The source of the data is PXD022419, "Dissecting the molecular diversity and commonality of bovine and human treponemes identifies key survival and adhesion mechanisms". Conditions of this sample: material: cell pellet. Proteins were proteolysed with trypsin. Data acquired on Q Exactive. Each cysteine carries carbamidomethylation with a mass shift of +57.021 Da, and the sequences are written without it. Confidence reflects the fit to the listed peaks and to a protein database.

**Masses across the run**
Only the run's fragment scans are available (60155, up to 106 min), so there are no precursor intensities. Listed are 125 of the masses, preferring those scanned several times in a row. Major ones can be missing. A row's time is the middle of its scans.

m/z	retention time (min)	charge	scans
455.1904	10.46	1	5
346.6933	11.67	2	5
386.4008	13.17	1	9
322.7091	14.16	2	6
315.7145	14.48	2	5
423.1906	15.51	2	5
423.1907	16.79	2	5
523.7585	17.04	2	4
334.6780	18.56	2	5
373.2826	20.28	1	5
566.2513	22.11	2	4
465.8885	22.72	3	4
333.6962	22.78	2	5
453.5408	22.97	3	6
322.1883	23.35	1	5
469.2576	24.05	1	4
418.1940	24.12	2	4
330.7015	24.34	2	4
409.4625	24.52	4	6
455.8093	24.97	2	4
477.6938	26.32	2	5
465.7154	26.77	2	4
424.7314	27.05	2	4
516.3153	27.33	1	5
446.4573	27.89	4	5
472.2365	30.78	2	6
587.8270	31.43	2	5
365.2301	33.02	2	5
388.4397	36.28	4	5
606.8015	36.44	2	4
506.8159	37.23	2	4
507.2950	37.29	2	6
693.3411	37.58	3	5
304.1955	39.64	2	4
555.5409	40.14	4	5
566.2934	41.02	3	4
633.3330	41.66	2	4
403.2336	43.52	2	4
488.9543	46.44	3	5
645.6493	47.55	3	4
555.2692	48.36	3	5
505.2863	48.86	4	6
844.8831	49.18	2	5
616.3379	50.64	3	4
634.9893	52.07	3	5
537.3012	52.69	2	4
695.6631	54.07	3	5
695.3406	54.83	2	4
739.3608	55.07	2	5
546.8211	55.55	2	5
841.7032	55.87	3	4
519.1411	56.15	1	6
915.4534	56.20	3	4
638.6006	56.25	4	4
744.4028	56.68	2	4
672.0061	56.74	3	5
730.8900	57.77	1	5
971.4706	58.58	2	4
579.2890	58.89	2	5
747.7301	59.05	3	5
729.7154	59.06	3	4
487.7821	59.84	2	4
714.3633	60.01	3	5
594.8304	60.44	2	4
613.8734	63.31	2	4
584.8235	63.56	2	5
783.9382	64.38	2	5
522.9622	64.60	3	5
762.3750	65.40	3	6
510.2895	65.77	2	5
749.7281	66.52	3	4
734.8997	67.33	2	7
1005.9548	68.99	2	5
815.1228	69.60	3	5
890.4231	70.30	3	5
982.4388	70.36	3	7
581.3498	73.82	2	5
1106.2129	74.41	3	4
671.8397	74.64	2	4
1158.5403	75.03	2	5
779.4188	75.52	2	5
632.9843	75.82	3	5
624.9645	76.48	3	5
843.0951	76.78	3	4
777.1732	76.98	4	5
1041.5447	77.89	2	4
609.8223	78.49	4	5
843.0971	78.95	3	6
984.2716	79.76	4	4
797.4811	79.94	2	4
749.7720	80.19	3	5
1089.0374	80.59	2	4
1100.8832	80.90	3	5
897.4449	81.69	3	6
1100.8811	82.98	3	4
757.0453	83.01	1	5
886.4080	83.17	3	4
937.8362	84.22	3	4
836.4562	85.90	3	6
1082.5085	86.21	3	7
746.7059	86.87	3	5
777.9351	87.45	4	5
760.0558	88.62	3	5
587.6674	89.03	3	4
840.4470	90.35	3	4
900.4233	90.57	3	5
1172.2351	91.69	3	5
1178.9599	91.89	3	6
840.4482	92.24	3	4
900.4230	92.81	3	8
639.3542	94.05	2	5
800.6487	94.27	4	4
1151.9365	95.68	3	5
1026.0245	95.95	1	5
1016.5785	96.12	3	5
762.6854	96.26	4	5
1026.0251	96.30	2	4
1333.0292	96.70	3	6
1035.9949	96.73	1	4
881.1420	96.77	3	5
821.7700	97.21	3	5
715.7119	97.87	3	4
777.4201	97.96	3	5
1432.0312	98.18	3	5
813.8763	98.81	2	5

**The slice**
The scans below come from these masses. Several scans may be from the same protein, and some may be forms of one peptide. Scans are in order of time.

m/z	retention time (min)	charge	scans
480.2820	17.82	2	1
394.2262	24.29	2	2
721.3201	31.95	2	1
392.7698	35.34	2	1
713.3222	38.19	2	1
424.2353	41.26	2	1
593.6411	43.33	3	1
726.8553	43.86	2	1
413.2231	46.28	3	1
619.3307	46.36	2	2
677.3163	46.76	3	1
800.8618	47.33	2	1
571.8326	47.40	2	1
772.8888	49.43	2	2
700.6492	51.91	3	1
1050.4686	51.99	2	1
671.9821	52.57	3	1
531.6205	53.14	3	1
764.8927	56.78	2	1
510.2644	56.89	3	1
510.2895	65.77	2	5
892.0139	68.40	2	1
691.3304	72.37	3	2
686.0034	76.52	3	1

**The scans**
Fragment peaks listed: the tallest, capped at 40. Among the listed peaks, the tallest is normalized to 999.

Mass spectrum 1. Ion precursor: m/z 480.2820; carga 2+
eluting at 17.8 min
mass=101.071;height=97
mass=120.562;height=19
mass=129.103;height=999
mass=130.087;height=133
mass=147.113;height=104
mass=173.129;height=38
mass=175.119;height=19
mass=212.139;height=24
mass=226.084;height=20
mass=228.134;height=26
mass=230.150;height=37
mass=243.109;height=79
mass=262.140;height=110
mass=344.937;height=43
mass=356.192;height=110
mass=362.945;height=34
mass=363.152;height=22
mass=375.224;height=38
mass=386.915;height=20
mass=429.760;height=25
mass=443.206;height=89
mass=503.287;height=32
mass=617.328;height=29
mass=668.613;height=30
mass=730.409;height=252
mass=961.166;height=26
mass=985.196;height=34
Interpretation: TKLNQIDK (0.99)
Fragment ions: imm. Q = 101.071, y1-18 = 129.103, y1-17 = 130.087, y1 = 147.113, b2-18 = 212.139, b2 = 230.150, y2 = 262.140, int(LNQ) = 356.192, y3 = 375.224, y7^2 = 429.760, y4 = 503.287, y5 = 617.328, y6 = 730.409

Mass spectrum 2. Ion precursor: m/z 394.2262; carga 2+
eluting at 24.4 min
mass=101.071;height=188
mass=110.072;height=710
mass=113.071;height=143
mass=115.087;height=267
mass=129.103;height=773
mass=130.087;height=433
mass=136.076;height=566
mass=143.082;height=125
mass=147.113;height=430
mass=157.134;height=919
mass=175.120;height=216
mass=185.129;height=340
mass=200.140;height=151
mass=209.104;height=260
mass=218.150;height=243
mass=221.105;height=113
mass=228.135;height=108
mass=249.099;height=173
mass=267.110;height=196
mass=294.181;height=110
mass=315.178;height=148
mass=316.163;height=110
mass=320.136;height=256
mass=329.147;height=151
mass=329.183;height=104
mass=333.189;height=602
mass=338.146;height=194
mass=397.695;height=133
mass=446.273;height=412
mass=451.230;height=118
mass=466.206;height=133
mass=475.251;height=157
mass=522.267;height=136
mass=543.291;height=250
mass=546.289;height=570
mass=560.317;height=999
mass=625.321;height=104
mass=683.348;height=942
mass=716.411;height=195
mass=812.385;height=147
Interpretation: AGVNLGTR (0.99)
Fragment ions: a2 = 101.071, y1 = 175.120, a3 = 200.140, b3 = 228.135, y3-18 = 315.178, y3-17 = 316.163, y3 = 333.189, y4 = 446.273, y5-17 = 543.291, y5 = 560.317, y7 = 716.411

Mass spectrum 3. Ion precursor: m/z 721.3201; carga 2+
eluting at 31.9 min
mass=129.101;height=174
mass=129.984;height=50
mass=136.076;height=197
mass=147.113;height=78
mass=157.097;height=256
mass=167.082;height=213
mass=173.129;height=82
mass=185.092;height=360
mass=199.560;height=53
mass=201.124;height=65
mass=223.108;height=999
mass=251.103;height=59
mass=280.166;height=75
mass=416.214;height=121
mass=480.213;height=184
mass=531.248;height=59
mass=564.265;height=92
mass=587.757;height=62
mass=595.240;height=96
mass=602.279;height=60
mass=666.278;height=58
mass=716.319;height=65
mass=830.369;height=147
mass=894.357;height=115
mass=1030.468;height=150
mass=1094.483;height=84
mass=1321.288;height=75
Interpretation: SYPSLNNADGM(ox)EK (0.99)
Fragment ions: y1-18 = 129.101, imm. Y = 136.076, y1 = 147.113, int(PS-28) = 157.097, int(PS-18) = 167.082, int(SL-28) = 173.129, int(PS) = 185.092, int(SL) = 201.124, a2 = 223.108, b2 = 251.103, y4-64 = 416.214, y4 = 480.213, y11-17^2 = 587.757, y5 = 595.240, y6-64 = 602.279, y6 = 666.278, y7-64 = 716.319, b8-17 = 830.369, y8 = 894.357, y10 = 1094.483

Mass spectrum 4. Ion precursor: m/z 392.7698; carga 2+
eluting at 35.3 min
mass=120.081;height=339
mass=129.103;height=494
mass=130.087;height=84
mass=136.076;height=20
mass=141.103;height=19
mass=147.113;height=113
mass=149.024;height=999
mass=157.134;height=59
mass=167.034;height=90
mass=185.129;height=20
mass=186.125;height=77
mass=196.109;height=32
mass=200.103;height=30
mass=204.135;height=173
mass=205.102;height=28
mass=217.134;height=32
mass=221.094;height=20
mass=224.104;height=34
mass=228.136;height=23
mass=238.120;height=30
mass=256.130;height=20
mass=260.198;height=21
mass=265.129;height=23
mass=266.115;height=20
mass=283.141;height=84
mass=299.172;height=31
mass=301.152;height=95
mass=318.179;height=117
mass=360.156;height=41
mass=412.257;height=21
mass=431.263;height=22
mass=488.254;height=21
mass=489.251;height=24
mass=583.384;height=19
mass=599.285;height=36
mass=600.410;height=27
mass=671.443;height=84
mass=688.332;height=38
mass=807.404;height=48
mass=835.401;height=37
Interpretation: LAQVLIK (0.90)
Fragment ions: y1-18 = 129.103, y1-17 = 130.087, y1 = 147.113, a2 = 157.134, b2 = 185.129, y2 = 260.198, b4 = 412.257, y5-17 = 583.384, y5 = 600.410, y6 = 671.443

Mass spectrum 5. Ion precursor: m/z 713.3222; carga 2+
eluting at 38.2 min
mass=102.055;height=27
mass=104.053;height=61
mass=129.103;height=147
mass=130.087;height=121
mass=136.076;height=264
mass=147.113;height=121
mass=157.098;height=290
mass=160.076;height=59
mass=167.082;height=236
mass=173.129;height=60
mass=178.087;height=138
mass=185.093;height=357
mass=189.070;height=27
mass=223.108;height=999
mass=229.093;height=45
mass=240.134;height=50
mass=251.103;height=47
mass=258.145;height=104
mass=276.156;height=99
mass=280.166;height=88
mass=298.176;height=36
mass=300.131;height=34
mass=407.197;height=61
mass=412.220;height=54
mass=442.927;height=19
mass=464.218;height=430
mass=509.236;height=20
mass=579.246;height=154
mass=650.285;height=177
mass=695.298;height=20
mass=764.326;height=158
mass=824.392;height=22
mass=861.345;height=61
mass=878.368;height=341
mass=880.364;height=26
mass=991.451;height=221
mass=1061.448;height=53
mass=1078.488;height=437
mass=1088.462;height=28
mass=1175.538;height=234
Compared with scan 3, this peptide measures about 16.00 Da lighter. Shared peaks include scan 3's b2 and y1. Moved by the same mass: scan 3's y4 to 464.218, y5 to 579.246, y6 to 650.285, y8 to 878.368, y10 to 1078.488.
Interpretation: SYPSLNNADGMEK (0.99)
Fragment ions: imm. E = 102.055, imm. M = 104.053, y1-18 = 129.103, y1-17 = 130.087, imm. Y = 136.076, y1 = 147.113, int(PS-28) = 157.098, int(PS-18) = 167.082, int(PS) = 185.093, int(GM) = 189.070, a2 = 223.108, int(NN) = 229.093, b2 = 251.103, y2-18 = 258.145, y2 = 276.156, int(PSL-18) = 280.166, int(PSL) = 298.176, int(NNA) = 300.131, y3 = 407.197, int(PSLN) = 412.220, y4 = 464.218, y5 = 579.246, y6 = 650.285, y7 = 764.326, y8-17 = 861.345, y8 = 878.368, y9 = 991.451, y10 = 1078.488, y11 = 1175.538

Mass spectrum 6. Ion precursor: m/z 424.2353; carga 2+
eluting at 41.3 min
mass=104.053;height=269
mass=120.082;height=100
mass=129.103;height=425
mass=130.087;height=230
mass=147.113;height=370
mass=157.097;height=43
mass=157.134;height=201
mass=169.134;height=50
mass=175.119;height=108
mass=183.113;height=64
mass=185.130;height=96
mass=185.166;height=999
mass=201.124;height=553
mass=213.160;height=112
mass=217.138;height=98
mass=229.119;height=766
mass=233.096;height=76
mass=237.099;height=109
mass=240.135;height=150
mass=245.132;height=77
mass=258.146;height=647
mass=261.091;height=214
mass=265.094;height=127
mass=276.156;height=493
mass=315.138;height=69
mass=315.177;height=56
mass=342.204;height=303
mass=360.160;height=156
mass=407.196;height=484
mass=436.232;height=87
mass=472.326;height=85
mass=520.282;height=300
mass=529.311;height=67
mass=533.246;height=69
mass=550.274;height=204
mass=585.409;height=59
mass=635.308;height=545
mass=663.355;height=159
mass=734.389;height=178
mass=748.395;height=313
Interpretation: VLDLMEK (0.98)
Fragment ions: imm. M = 104.053, y1-18 = 129.103, y1-17 = 130.087, y1 = 147.113, a2 = 185.166, int(LD-28) = 201.124, b2 = 213.160, int(LM-28) = 217.138, int(LD) = 229.119, int(ME-28) = 233.096, int(LM) = 245.132, y2-18 = 258.146, int(ME) = 261.091, y2 = 276.156, int(LDL) = 342.204, int(DLM) = 360.160, y3 = 407.196, y4 = 520.282, y5 = 635.308, y6 = 748.395

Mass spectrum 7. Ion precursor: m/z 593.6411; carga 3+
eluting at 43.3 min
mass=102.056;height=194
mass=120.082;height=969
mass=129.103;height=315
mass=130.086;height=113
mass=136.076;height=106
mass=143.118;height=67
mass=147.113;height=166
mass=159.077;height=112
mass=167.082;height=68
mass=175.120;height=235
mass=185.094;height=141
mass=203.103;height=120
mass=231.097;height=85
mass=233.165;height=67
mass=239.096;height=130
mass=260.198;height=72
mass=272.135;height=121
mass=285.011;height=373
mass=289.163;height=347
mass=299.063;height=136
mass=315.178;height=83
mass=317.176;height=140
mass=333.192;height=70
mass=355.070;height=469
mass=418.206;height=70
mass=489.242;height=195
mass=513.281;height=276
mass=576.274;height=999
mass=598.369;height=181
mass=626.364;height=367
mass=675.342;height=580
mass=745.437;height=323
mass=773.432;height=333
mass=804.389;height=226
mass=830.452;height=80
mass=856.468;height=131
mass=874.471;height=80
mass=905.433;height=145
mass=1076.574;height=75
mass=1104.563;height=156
Interpretation: GIRGELFTTEVSAENR (0.99)
Fragment ions: imm. E = 102.056, imm. F = 120.082, a2 = 143.118, int(SA) = 159.077, y1 = 175.120, int(TT-18) = 185.094, int(TT) = 203.103, int(TE) = 231.097, y2-17 = 272.135, y2 = 289.163, y3 = 418.206, y4 = 489.242, b5 = 513.281, y5 = 576.274, a6 = 598.369, b6 = 626.364, y6 = 675.342, a7 = 745.437, b7 = 773.432, y7 = 804.389, b8-18 = 856.468, b8 = 874.471, y8 = 905.433, a10 = 1076.574, b10 = 1104.563

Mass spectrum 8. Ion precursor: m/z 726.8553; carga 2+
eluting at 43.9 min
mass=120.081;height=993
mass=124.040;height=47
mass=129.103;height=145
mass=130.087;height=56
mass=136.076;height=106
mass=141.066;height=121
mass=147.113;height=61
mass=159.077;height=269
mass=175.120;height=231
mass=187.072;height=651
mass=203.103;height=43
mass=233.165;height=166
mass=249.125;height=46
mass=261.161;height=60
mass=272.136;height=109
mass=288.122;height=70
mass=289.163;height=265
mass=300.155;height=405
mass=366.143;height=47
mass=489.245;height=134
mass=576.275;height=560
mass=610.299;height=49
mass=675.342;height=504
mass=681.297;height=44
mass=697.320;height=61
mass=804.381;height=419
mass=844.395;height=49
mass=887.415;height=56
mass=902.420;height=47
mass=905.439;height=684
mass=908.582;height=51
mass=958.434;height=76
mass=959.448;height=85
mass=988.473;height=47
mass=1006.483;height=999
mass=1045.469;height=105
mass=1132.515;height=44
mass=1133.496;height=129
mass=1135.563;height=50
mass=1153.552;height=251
Compared with scan 7, this peptide measures about 326.21 Da lighter. Shared peaks include scan 7's y1, y2, y4, y5, y6, y7 and y8. Moved by the same mass: scan 7's b5 to 187.072 (b2 here), b6 to 300.155 (b3 here).
Interpretation: GELFTTEVSAENR (0.99)
Fragment ions: imm. F = 120.081, a2 = 159.077, y1 = 175.120, b2 = 187.072, int(TT) = 203.103, int(LF-28) = 233.165, int(FT) = 249.125, int(LF) = 261.161, y2-17 = 272.136, int(SAE) = 288.122, y2 = 289.163, b3 = 300.155, y4 = 489.245, y5 = 576.275, y6 = 675.342, y7 = 804.381, y8-18 = 887.415, y8 = 905.439, y9-18 = 988.473, y9 = 1006.483, y10 = 1153.552

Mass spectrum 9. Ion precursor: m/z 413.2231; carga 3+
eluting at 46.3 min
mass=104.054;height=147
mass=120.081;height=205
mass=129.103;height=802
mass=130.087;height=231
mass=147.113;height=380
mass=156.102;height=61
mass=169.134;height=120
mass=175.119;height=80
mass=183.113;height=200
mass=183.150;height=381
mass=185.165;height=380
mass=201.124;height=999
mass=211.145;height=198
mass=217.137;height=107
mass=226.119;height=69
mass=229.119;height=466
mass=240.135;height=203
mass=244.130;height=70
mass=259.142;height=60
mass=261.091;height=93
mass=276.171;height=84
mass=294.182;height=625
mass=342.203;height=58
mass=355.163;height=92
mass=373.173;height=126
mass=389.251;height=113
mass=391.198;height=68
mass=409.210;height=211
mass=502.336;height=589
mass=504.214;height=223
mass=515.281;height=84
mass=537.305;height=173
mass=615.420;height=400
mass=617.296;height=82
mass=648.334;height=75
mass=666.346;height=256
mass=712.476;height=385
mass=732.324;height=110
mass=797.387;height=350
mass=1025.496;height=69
Against scan 6, this peptide measures about 390.19 Da heavier. Recurring here: scan 6's y1. Moved by the same mass: scan 6's y2 to 666.346 (y5 here), y3 to 797.387 (y6 here), y5 to 1025.496 (y8 here).
Interpretation: VLDLMEKDFK (0.99)
Fragment ions: imm. M = 104.054, imm. F = 120.081, y1-18 = 129.103, y1-17 = 130.087, y1 = 147.113, a2 = 185.165, y2-18 = 276.171, y2 = 294.182, int(LDL) = 342.203, int(EKD-18) = 355.163, int(EKD) = 373.173, y3-18 = 391.198, y3 = 409.210, int(MEKD) = 504.214, y4 = 537.305, y5-18 = 648.334, y5 = 666.346, y6 = 797.387, y8 = 1025.496

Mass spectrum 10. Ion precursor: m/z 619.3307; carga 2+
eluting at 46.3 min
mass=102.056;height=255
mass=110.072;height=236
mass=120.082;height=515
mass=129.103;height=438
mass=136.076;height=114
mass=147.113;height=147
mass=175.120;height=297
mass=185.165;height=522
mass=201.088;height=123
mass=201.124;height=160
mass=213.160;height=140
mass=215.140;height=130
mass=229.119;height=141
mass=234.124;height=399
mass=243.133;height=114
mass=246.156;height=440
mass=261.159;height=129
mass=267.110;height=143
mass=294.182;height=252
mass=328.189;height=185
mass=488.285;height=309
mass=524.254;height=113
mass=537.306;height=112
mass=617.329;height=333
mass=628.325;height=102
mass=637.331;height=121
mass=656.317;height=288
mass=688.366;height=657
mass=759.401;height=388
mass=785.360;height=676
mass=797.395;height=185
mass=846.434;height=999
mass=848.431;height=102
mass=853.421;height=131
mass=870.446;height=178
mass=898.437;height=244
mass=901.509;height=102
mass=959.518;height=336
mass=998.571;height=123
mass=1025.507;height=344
The same neutral mass as scan 9, at another charge and at about the same time. The peaks in common include that scan's y1, y2, y4, y6 and y8.
Interpretation: VLDLMEKDFK (0.99)
Fragment ions: imm. E = 102.056, imm. F = 120.082, y1-18 = 129.103, y1 = 147.113, a2 = 185.165, b2 = 213.160, y2 = 294.182, b3 = 328.189, y4 = 537.306, y6 = 797.395, y8 = 1025.507
Likely also present: NFKEHELLSAAELEAR/3 at m/z 619.66, with y1 = 175.120, y2 = 246.156, y4 = 488.285, y5 = 617.329, b5 = 656.317, y6 = 688.366, y7 = 759.401, b6 = 785.360, y8 = 846.434, y9 = 959.518

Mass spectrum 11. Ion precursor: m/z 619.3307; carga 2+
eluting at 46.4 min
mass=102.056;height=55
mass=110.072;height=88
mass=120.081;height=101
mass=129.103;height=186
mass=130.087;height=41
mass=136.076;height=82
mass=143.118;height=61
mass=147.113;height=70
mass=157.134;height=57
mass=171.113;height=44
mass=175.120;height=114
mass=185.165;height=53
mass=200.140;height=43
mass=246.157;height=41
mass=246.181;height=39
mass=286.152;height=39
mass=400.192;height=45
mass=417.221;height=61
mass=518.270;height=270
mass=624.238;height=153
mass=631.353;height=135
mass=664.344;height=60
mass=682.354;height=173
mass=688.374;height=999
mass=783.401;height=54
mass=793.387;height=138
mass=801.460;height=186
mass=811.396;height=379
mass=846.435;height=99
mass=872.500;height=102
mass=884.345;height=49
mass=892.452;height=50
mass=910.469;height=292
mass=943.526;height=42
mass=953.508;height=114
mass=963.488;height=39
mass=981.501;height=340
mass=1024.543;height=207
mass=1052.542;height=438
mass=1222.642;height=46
Interpretation: VLDLMEKDFK (0.60)
Fragment ions: imm. E = 102.056, imm. F = 120.081, y1-18 = 129.103, y1-17 = 130.087, y1 = 147.113, a2 = 185.165, y7-18 = 892.452, y7 = 910.469
Likely also present: EAIRPDEVAAIGITNQR/3 at m/z 618.34, with y1 = 175.120, y3 = 417.221, y4 = 518.270, y5 = 631.353, b6 = 682.354, y6 = 688.374, y7 = 801.460, b7 = 811.396, y8 = 872.500, y9 = 943.526, b9 = 981.501, b10 = 1052.542, b12 = 1222.642

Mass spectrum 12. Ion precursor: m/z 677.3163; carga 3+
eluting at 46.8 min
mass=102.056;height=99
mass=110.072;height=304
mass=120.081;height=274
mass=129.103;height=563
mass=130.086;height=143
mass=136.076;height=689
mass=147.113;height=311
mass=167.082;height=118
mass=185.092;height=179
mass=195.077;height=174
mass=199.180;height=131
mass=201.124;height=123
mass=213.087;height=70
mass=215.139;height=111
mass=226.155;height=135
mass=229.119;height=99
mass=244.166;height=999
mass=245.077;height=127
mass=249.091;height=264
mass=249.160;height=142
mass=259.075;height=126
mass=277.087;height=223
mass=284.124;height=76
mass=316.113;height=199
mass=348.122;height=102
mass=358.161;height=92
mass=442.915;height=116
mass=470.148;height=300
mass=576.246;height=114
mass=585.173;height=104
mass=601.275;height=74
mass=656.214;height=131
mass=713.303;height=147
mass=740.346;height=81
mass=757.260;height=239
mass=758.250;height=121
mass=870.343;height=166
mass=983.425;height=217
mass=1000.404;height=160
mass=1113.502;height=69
Interpretation: M(ox)EAEDLVIITADHGCDPK (0.90)
Fragment ions: imm. E = 102.056, imm. H = 110.072, y1-18 = 129.103, y1-17 = 130.086, y1 = 147.113, b2-64 = 213.087, y2-18 = 226.155, y2 = 244.166, a2 = 249.091, b2-18 = 259.075, b2 = 277.087, b3-64 = 284.124, int(AED) = 316.113, b3 = 348.122, int(EDL) = 358.161, int(DHGC) = 470.148, y5 = 576.246, y6 = 713.303, b7-64 = 740.346, y9 = 1000.404, y10 = 1113.502

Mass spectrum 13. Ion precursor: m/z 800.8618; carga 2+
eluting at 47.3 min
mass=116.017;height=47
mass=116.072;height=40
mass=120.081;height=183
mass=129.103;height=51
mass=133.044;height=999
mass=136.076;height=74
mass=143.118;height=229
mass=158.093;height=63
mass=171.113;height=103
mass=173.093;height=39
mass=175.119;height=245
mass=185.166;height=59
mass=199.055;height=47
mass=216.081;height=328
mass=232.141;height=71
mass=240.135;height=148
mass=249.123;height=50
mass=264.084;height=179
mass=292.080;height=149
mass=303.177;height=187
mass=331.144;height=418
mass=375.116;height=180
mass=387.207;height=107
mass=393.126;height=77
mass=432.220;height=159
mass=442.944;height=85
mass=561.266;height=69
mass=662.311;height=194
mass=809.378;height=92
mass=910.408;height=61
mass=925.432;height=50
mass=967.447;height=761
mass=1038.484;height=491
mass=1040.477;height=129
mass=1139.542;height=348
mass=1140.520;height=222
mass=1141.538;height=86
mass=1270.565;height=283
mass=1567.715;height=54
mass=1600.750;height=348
Interpretation: GICMTAGTFTEEAGR (0.99)
Fragment ions: imm. F = 120.081, imm. C(cam) = 133.044, a2 = 143.118, y1-17 = 158.093, b2 = 171.113, int(TA) = 173.093, y1 = 175.119, y2 = 232.141, int(TF) = 249.123, int(CM-28) = 264.084, int(CM) = 292.080, y3 = 303.177, b3 = 331.144, int(CMT-18) = 375.116, int(CMT) = 393.126, y4 = 432.220, y5 = 561.266, y6 = 662.311, y7 = 809.378, y9 = 967.447, y10 = 1038.484, y11 = 1139.542, y12 = 1270.565

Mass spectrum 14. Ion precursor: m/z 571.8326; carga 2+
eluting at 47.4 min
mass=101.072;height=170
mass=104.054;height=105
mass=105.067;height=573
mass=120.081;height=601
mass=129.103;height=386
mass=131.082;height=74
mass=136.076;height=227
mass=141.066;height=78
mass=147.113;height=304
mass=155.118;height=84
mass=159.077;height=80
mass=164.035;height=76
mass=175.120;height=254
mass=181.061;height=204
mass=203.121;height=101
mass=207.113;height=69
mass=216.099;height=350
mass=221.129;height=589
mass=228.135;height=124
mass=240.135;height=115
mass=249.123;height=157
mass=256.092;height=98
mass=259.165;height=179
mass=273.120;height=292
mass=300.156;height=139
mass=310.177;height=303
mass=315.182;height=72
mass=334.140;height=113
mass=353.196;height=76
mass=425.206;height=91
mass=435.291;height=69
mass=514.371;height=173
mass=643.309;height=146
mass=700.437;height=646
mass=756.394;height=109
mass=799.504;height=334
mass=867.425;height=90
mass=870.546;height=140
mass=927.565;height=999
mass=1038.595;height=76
Interpretation: SQGAVGELILR (0.99)
Fragment ions: imm. Q = 101.072, y1 = 175.120, b2 = 216.099, int(GAV) = 228.135, b3-17 = 256.092, b3 = 273.120, int(GEL) = 300.156, y4 = 514.371, y6 = 700.437, y7 = 799.504, y8 = 870.546, y9 = 927.565, y10-17 = 1038.595

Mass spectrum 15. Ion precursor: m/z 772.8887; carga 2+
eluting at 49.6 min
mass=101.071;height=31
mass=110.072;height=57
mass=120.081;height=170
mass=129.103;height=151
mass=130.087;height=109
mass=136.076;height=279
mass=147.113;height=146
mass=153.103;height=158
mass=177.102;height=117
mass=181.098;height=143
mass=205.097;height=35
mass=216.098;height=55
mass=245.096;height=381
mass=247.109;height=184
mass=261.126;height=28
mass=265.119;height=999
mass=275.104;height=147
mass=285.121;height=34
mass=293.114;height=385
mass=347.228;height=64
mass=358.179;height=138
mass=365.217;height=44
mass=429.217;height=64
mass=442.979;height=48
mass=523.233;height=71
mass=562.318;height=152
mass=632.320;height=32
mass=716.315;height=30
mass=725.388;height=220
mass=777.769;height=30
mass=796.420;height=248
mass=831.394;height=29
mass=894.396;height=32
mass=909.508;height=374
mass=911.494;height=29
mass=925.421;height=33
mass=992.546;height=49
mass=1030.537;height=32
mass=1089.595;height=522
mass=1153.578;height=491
Interpretation: EYVPM(ox)LAYSQSIK (0.99)
Fragment ions: imm. Q = 101.071, y1-18 = 129.103, y1-17 = 130.087, imm. Y = 136.076, y1 = 147.113, int(SQ) = 216.098, int(PM(ox)) = 245.096, int(M(ox)L) = 261.126, a2 = 265.119, b2-18 = 275.104, b2 = 293.114, y3 = 347.228, int(PM(ox)L) = 358.179, int(PM(ox)LA) = 429.217, y5 = 562.318, y6 = 725.388, y7 = 796.420, y8 = 909.508, y9-64 = 992.546, y10-64 = 1089.595, y10 = 1153.578

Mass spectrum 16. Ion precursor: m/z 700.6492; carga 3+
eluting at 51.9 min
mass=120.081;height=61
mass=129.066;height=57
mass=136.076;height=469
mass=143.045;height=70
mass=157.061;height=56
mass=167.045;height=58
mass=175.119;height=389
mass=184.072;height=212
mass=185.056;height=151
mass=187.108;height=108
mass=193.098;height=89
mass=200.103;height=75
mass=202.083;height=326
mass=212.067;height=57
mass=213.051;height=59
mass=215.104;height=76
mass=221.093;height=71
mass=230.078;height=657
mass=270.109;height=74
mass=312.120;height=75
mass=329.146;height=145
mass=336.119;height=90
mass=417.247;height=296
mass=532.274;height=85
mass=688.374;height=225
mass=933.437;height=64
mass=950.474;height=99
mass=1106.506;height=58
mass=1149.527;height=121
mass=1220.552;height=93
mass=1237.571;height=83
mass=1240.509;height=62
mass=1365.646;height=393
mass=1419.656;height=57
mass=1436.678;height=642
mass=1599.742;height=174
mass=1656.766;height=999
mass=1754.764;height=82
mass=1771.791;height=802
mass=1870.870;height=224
Interpretation: NDVDGYAGAASEFDRDLER (0.99)
Fragment ions: imm. F = 120.081, int(AG) = 129.066, imm. Y = 136.076, y1 = 175.119, int(DV-28) = 187.108, int(GY-28) = 193.098, int(AGA) = 200.103, a2 = 202.083, b2-18 = 212.067, b2-17 = 213.051, int(DV) = 215.104, int(GY) = 221.093, b2 = 230.078, b3-17 = 312.120, b3 = 329.146, int(DGY) = 336.119, y3 = 417.247, y4 = 532.274, y5 = 688.374, y7-17 = 933.437, y7 = 950.474, y9-17 = 1149.527, y10-17 = 1220.552, y12 = 1365.646, y13-17 = 1419.656, y13 = 1436.678, y14 = 1599.742, y15 = 1656.766, y16-17 = 1754.764, y16 = 1771.791, y17 = 1870.870

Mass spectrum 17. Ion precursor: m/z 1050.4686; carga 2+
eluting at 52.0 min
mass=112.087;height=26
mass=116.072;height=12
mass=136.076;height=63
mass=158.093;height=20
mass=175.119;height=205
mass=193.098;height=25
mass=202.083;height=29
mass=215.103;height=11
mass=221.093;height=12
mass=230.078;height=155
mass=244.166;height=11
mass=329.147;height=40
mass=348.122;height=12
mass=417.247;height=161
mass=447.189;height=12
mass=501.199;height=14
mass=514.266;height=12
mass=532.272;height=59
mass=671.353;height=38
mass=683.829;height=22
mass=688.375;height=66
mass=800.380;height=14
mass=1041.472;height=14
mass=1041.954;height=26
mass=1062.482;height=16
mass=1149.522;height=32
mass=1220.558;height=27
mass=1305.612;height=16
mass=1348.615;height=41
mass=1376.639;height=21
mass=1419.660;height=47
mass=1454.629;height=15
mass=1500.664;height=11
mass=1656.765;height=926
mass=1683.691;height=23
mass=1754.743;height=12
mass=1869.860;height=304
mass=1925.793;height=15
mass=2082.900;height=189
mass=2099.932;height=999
Same neutral mass as scan 16, at another charge and at about the same time. The peaks in common include that scan's b2, b3, y1, y3, y4, y5 and y15.
Interpretation: NDVDGYAGAASEFDRDLER (0.90)
Fragment ions: imm. R-17 = 112.087, imm. Y = 136.076, y1-17 = 158.093, y1 = 175.119, int(GY-28) = 193.098, a2 = 202.083, int(DV) = 215.103, int(GY) = 221.093, b2 = 230.078, b3 = 329.147, y3 = 417.247, b5 = 501.199, y4-18 = 514.266, y4 = 532.272, y5-17 = 671.353, y5 = 688.375, y14^2 = 800.380, parent-18^2 = 1041.472, parent-17^2 = 1041.954, y8-17 = 1062.482, y9-17 = 1149.522, y10-17 = 1220.558, y12-17 = 1348.615, y13-17 = 1419.660, y15 = 1656.765, b16 = 1683.691, parent = 2099.932

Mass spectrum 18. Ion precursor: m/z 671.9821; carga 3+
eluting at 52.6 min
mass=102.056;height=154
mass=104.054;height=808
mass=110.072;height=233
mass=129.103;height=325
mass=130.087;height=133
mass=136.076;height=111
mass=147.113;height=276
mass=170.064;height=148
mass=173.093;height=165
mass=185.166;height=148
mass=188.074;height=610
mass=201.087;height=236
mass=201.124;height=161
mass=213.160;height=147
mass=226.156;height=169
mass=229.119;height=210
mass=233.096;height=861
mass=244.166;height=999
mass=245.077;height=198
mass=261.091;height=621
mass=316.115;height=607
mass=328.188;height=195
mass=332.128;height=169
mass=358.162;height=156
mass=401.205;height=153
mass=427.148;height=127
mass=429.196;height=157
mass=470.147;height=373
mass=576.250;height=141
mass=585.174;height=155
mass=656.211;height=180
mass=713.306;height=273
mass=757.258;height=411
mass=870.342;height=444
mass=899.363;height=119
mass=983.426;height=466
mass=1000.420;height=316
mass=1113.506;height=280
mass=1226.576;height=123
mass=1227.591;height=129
Relative to scan 12, this peptide measures about 16.00 Da lighter. Shared peaks include that scan's y1, y2, y5, y6, y9 and y10. Moved by the same mass: that scan's b2 to 261.091, b3 to 332.128.
Interpretation: MEAEDLVIITADHGCDPK (0.99)
Fragment ions: imm. E = 102.056, imm. M = 104.054, imm. H = 110.072, y1-18 = 129.103, y1-17 = 130.087, y1 = 147.113, int(TA) = 173.093, int(LV-28) = 185.166, int(EA) = 201.087, int(DL-28) = 201.124, int(LV) = 213.160, y2-18 = 226.156, int(DL) = 229.119, a2 = 233.096, y2 = 244.166, int(ED) = 245.077, b2 = 261.091, int(AED) = 316.115, int(DLV) = 328.188, b3 = 332.128, int(EDL) = 358.162, int(ITAD) = 401.205, int(AEDL) = 429.196, int(DHGC) = 470.147, y5 = 576.250, y6 = 713.306, y8 = 899.363, y9 = 1000.420, y10 = 1113.506, y11 = 1226.576

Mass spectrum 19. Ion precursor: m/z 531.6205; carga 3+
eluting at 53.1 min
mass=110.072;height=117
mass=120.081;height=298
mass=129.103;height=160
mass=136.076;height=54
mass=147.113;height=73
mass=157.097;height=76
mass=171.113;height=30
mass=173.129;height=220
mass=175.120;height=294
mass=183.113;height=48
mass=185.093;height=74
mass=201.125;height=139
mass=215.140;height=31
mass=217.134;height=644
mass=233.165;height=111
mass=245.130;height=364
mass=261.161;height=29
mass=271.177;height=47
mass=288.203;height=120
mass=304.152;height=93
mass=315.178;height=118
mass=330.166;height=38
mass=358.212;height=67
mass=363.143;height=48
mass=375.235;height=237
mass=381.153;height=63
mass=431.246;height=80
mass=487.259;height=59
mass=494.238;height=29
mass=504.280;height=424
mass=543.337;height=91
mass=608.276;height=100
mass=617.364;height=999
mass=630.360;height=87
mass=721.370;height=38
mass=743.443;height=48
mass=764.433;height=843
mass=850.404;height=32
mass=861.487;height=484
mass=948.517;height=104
Interpretation: HENINLEIVNELR (0.90)
Fragment ions: imm. H = 110.072, y1 = 175.120, y2-17 = 271.177, y2 = 288.203, b3-18 = 363.143, b3 = 381.153, b4 = 494.238, b5 = 608.276, y5 = 630.360, b6 = 721.370, y6 = 743.443, b7 = 850.404
Likely also present: ISPFIESLR/2 at m/z 531.31, with b2 = 201.125, y3 = 375.235, y4 = 504.280, y5 = 617.364, y6 = 764.433, y7 = 861.487, y8 = 948.517

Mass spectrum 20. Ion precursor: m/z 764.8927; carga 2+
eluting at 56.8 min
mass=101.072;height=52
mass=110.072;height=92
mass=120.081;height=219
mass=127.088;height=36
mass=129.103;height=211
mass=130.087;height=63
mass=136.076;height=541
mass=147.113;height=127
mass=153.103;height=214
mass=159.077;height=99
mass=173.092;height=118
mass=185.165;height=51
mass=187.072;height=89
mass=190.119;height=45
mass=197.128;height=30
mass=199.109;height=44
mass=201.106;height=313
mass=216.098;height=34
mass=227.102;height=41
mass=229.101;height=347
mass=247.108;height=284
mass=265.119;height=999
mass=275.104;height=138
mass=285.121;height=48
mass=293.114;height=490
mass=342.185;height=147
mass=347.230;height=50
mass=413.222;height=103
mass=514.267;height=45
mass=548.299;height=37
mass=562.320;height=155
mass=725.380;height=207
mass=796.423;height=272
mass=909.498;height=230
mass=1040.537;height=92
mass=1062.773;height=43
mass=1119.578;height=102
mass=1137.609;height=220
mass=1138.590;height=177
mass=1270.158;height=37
Compared with scan 15, the neutral mass is about 15.99 Da lighter. Recurring here: that scan's b2, y1, y3, y5, y6, y7 and y8. Moved by the same mass: that scan's y10 to 1137.609.
Interpretation: EYVPMLAYSQSIK (0.99)
Fragment ions: imm. Q = 101.072, y1-18 = 129.103, y1-17 = 130.087, imm. Y = 136.076, y1 = 147.113, int(VP) = 197.128, int(PM-28) = 201.106, int(SQ) = 216.098, int(PM) = 229.101, a2 = 265.119, b2-18 = 275.104, b2 = 293.114, int(PML) = 342.185, y3 = 347.230, int(PMLA) = 413.222, y5 = 562.320, y6 = 725.380, y7 = 796.423, y8 = 909.498, y9 = 1040.537, y10-18 = 1119.578, y10 = 1137.609

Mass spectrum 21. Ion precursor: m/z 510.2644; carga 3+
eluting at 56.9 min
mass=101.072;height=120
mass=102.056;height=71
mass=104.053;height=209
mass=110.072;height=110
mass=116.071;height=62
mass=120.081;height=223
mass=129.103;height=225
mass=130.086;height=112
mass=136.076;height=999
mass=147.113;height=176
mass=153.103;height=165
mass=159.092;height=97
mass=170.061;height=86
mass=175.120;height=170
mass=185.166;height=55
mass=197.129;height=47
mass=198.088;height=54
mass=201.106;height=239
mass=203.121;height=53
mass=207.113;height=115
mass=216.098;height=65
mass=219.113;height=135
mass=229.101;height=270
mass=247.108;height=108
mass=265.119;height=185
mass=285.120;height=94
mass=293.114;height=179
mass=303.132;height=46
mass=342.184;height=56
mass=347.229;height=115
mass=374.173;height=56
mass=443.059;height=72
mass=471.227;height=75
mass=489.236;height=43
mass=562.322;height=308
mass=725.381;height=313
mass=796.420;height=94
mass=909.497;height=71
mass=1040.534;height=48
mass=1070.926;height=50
Same neutral mass as scan 20, at another charge and at about the same time. Shared peaks include scan 20's b2, y1, y3, y5, y6, y7, y8 and y9.
Interpretation: EYVPMLAYSQSIK (0.99)
Fragment ions: imm. Q = 101.072, a1 = 102.056, imm. M = 104.053, y1-18 = 129.103, y1-17 = 130.086, imm. Y = 136.076, y1 = 147.113, int(VP) = 197.129, int(SQ-18) = 198.088, int(PM-28) = 201.106, int(SQ) = 216.098, int(PM) = 229.101, a2 = 265.119, int(SQS-18) = 285.120, b2 = 293.114, int(SQS) = 303.132, int(PML) = 342.184, y3 = 347.229, b3-18 = 374.173, b4-18 = 471.227, b4 = 489.236, y5 = 562.322, y6 = 725.381, y7 = 796.420, y8 = 909.497, y9 = 1040.534

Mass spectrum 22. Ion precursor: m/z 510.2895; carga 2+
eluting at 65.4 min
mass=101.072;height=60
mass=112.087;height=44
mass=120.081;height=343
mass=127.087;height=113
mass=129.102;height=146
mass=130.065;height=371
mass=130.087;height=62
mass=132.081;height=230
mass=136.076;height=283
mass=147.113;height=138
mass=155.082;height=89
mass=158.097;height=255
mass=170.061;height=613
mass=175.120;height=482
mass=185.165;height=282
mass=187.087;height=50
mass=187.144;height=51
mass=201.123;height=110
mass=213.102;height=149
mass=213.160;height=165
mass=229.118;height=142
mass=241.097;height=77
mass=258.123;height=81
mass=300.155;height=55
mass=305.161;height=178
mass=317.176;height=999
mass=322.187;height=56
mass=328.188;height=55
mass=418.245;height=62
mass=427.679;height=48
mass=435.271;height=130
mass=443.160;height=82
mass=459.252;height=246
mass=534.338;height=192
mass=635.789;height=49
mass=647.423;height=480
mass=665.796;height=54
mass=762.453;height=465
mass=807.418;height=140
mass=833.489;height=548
Interpretation: WADLVIFR (0.99)
Fragment ions: imm. R-17 = 112.087, imm. F = 120.081, y1 = 175.120, b2 = 258.123, int(ADL) = 300.155, y2-17 = 305.161, y2 = 322.187, int(DLV) = 328.188, y3-17 = 418.245, y3 = 435.271, y4 = 534.338, y5 = 647.423, y6 = 762.453, y7 = 833.489

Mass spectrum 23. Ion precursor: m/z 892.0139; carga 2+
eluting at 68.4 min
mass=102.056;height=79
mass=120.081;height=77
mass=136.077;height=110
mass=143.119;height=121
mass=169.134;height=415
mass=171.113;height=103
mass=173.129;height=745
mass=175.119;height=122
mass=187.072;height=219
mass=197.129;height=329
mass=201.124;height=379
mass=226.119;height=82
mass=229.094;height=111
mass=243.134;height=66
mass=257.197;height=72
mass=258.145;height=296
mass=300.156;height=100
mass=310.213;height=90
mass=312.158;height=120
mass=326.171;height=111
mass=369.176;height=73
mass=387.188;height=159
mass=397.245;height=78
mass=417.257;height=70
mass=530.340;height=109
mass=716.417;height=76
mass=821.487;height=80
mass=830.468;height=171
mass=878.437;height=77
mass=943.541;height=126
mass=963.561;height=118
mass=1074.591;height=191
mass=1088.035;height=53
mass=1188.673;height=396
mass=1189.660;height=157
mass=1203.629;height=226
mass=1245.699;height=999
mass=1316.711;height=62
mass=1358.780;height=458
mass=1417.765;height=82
Interpretation: LDPVLGPQAALYSGIIR (0.90)
Fragment ions: imm. Y = 136.077, y1 = 175.119, a2 = 201.124, int(PVL) = 310.213, int(DPV) = 312.158, b3 = 326.171, y7 = 821.487, y9 = 963.561, y10-17 = 1074.591, y11 = 1188.673, y12 = 1245.699, y13 = 1358.780
Likely also present: SLGEIGINNNDETIEMINWINRK/3 at m/z 891.79, with b3 = 258.145, b4 = 387.188, y3 = 417.257, y4 = 530.340, y5 = 716.417, y6 = 830.468, y7 = 943.541, y9 = 1203.629, y10 = 1316.711, y11 = 1417.765

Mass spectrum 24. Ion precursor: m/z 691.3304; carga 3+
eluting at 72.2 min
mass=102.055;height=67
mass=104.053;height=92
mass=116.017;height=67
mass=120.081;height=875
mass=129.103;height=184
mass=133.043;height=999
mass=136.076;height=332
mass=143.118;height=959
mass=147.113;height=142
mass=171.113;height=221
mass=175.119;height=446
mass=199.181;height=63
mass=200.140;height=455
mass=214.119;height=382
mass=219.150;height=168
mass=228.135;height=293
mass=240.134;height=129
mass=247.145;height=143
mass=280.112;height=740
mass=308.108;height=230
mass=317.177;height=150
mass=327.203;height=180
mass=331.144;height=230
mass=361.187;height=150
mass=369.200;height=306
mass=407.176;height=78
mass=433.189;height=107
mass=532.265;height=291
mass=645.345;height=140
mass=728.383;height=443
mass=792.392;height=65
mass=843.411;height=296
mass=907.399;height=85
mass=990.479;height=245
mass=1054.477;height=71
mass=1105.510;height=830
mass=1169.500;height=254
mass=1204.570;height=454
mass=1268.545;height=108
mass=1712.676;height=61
Interpretation: GLCFVNLVDFDM(ox)LYGHR (0.99)
Fragment ions: imm. M = 104.053, imm. F = 120.081, imm. C(cam) = 133.043, imm. Y = 136.076, a2 = 143.118, b2 = 171.113, y1 = 175.119, int(VNL) = 327.203, b3 = 331.144, int(FVN) = 361.187, y3 = 369.200, int(CFV) = 407.176, y4 = 532.265, y5 = 645.345, y6-64 = 728.383, y6 = 792.392, y7-64 = 843.411, y7 = 907.399, y8-64 = 990.479, y8 = 1054.477, y9-64 = 1105.510, y9 = 1169.500, y10-64 = 1204.570

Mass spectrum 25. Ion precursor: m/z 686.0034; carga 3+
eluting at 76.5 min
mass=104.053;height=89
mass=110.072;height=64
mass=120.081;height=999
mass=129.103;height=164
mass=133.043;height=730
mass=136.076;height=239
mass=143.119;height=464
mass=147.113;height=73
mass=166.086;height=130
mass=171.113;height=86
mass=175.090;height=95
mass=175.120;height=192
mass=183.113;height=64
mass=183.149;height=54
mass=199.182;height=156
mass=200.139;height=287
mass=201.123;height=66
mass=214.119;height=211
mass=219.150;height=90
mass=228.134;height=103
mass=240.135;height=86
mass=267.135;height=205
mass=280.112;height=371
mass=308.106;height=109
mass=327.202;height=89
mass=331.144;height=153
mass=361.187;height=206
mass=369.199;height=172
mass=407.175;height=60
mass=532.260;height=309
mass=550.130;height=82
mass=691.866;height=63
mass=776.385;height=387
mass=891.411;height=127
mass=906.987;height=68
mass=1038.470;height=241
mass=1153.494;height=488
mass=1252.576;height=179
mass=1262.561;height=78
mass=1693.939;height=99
Relative to scan 24, the neutral mass is about 15.98 Da lighter. Recurring here: that scan's b2, b3, y1, y3 and y4. Moved by the same mass: scan 24's y7 to 891.411, y9 to 1153.494.
Interpretation: GLCFVNLVDFDMLYGHR (0.99)
Fragment ions: imm. M = 104.053, imm. H = 110.072, imm. F = 120.081, imm. C(cam) = 133.043, imm. Y = 136.076, a2 = 143.119, b2 = 171.113, y1 = 175.120, int(NL-28) = 200.139, int(VN) = 214.119, int(NL) = 228.134, int(CF-28) = 280.112, int(CF) = 308.106, int(VNL) = 327.202, b3 = 331.144, int(FVN) = 361.187, y3 = 369.199, int(CFV) = 407.175, y4 = 532.260, y6 = 776.385, y7 = 891.411, y8 = 1038.470, y9 = 1153.494, y10 = 1252.576

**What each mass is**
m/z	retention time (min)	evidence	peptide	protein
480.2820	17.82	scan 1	TKLNQIDK	Tetratricopeptide repeat protein (A0A0B7GV29)
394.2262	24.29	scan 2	AGVNLGTR	deoB
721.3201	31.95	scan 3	SYPSLNNADGM(ox)EK	deoB
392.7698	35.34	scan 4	LAQVLIK	Tetratricopeptide repeat protein (A0A0B7GV29)
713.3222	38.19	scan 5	SYPSLNNADGMEK	deoB
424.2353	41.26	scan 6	VLDLMEK	deoB
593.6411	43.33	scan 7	GIRGELFTTEVSAENR	DUF3276 family protein (A0A0B7GV56)
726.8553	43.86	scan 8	GELFTTEVSAENR	DUF3276 family protein (A0A0B7GV56)
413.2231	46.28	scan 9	VLDLMEKDFK	deoB
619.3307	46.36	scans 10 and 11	VLDLMEKDFK	deoB
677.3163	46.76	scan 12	M(ox)EAEDLVIITADHGCDPK	deoB
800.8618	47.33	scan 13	GICMTAGTFTEEAGR	Tetratricopeptide repeat protein (A0A0B7GV29)
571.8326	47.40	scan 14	SQGAVGELILR	Tetratricopeptide repeat protein (A0A0B7GV29)
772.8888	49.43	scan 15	EYVPM(ox)LAYSQSIK	deoB
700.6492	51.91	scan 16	NDVDGYAGAASEFDRDLER	deoB
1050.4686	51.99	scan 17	NDVDGYAGAASEFDRDLER	deoB
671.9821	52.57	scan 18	MEAEDLVIITADHGCDPK	deoB
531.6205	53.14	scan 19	HENINLEIVNELR	Tetratricopeptide repeat protein (A0A0B7GV29)
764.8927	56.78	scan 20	EYVPMLAYSQSIK	deoB
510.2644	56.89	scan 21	EYVPMLAYSQSIK	deoB
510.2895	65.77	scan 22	WADLVIFR	Tetratricopeptide repeat protein (A0A0B7GV29)
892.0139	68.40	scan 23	LDPVLGPQAALYSGIIR	Tetratricopeptide repeat protein (A0A0B7GV29)
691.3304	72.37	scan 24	GLCFVNLVDFDM(ox)LYGHR	deoB
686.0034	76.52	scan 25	GLCFVNLVDFDMLYGHR	deoB

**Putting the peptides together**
- Scans 1, 4, 13, 14, 19, 22 and 23: 7 peptides of Tetratricopeptide repeat protein (FUT82_03470, A0A0B7GV29, Treponema phagedenis). These scans cover residues 226-250, 261-273, 276-282, 373-380, 384-394 and 408-422 of its 445 residues.
- Scans 2, 3, 5, 6, 9, 10, 12, 15, 16, 17, 18, 20, 21, 24 and 25: 8 peptides of Phosphopentomutase (deoB, A0AAE6M909, Treponema phagedenis). These scans cover residues 249-307, 312-329 and 338-358 of its 390 residues. Scan 11 may belong here too.
- Scans 7 and 8: 2 peptides of DUF3276 family protein (FUT82_03600, A0A0B7GV56, Treponema phagedenis). These scans cover residues 2-17 of its 123 residues.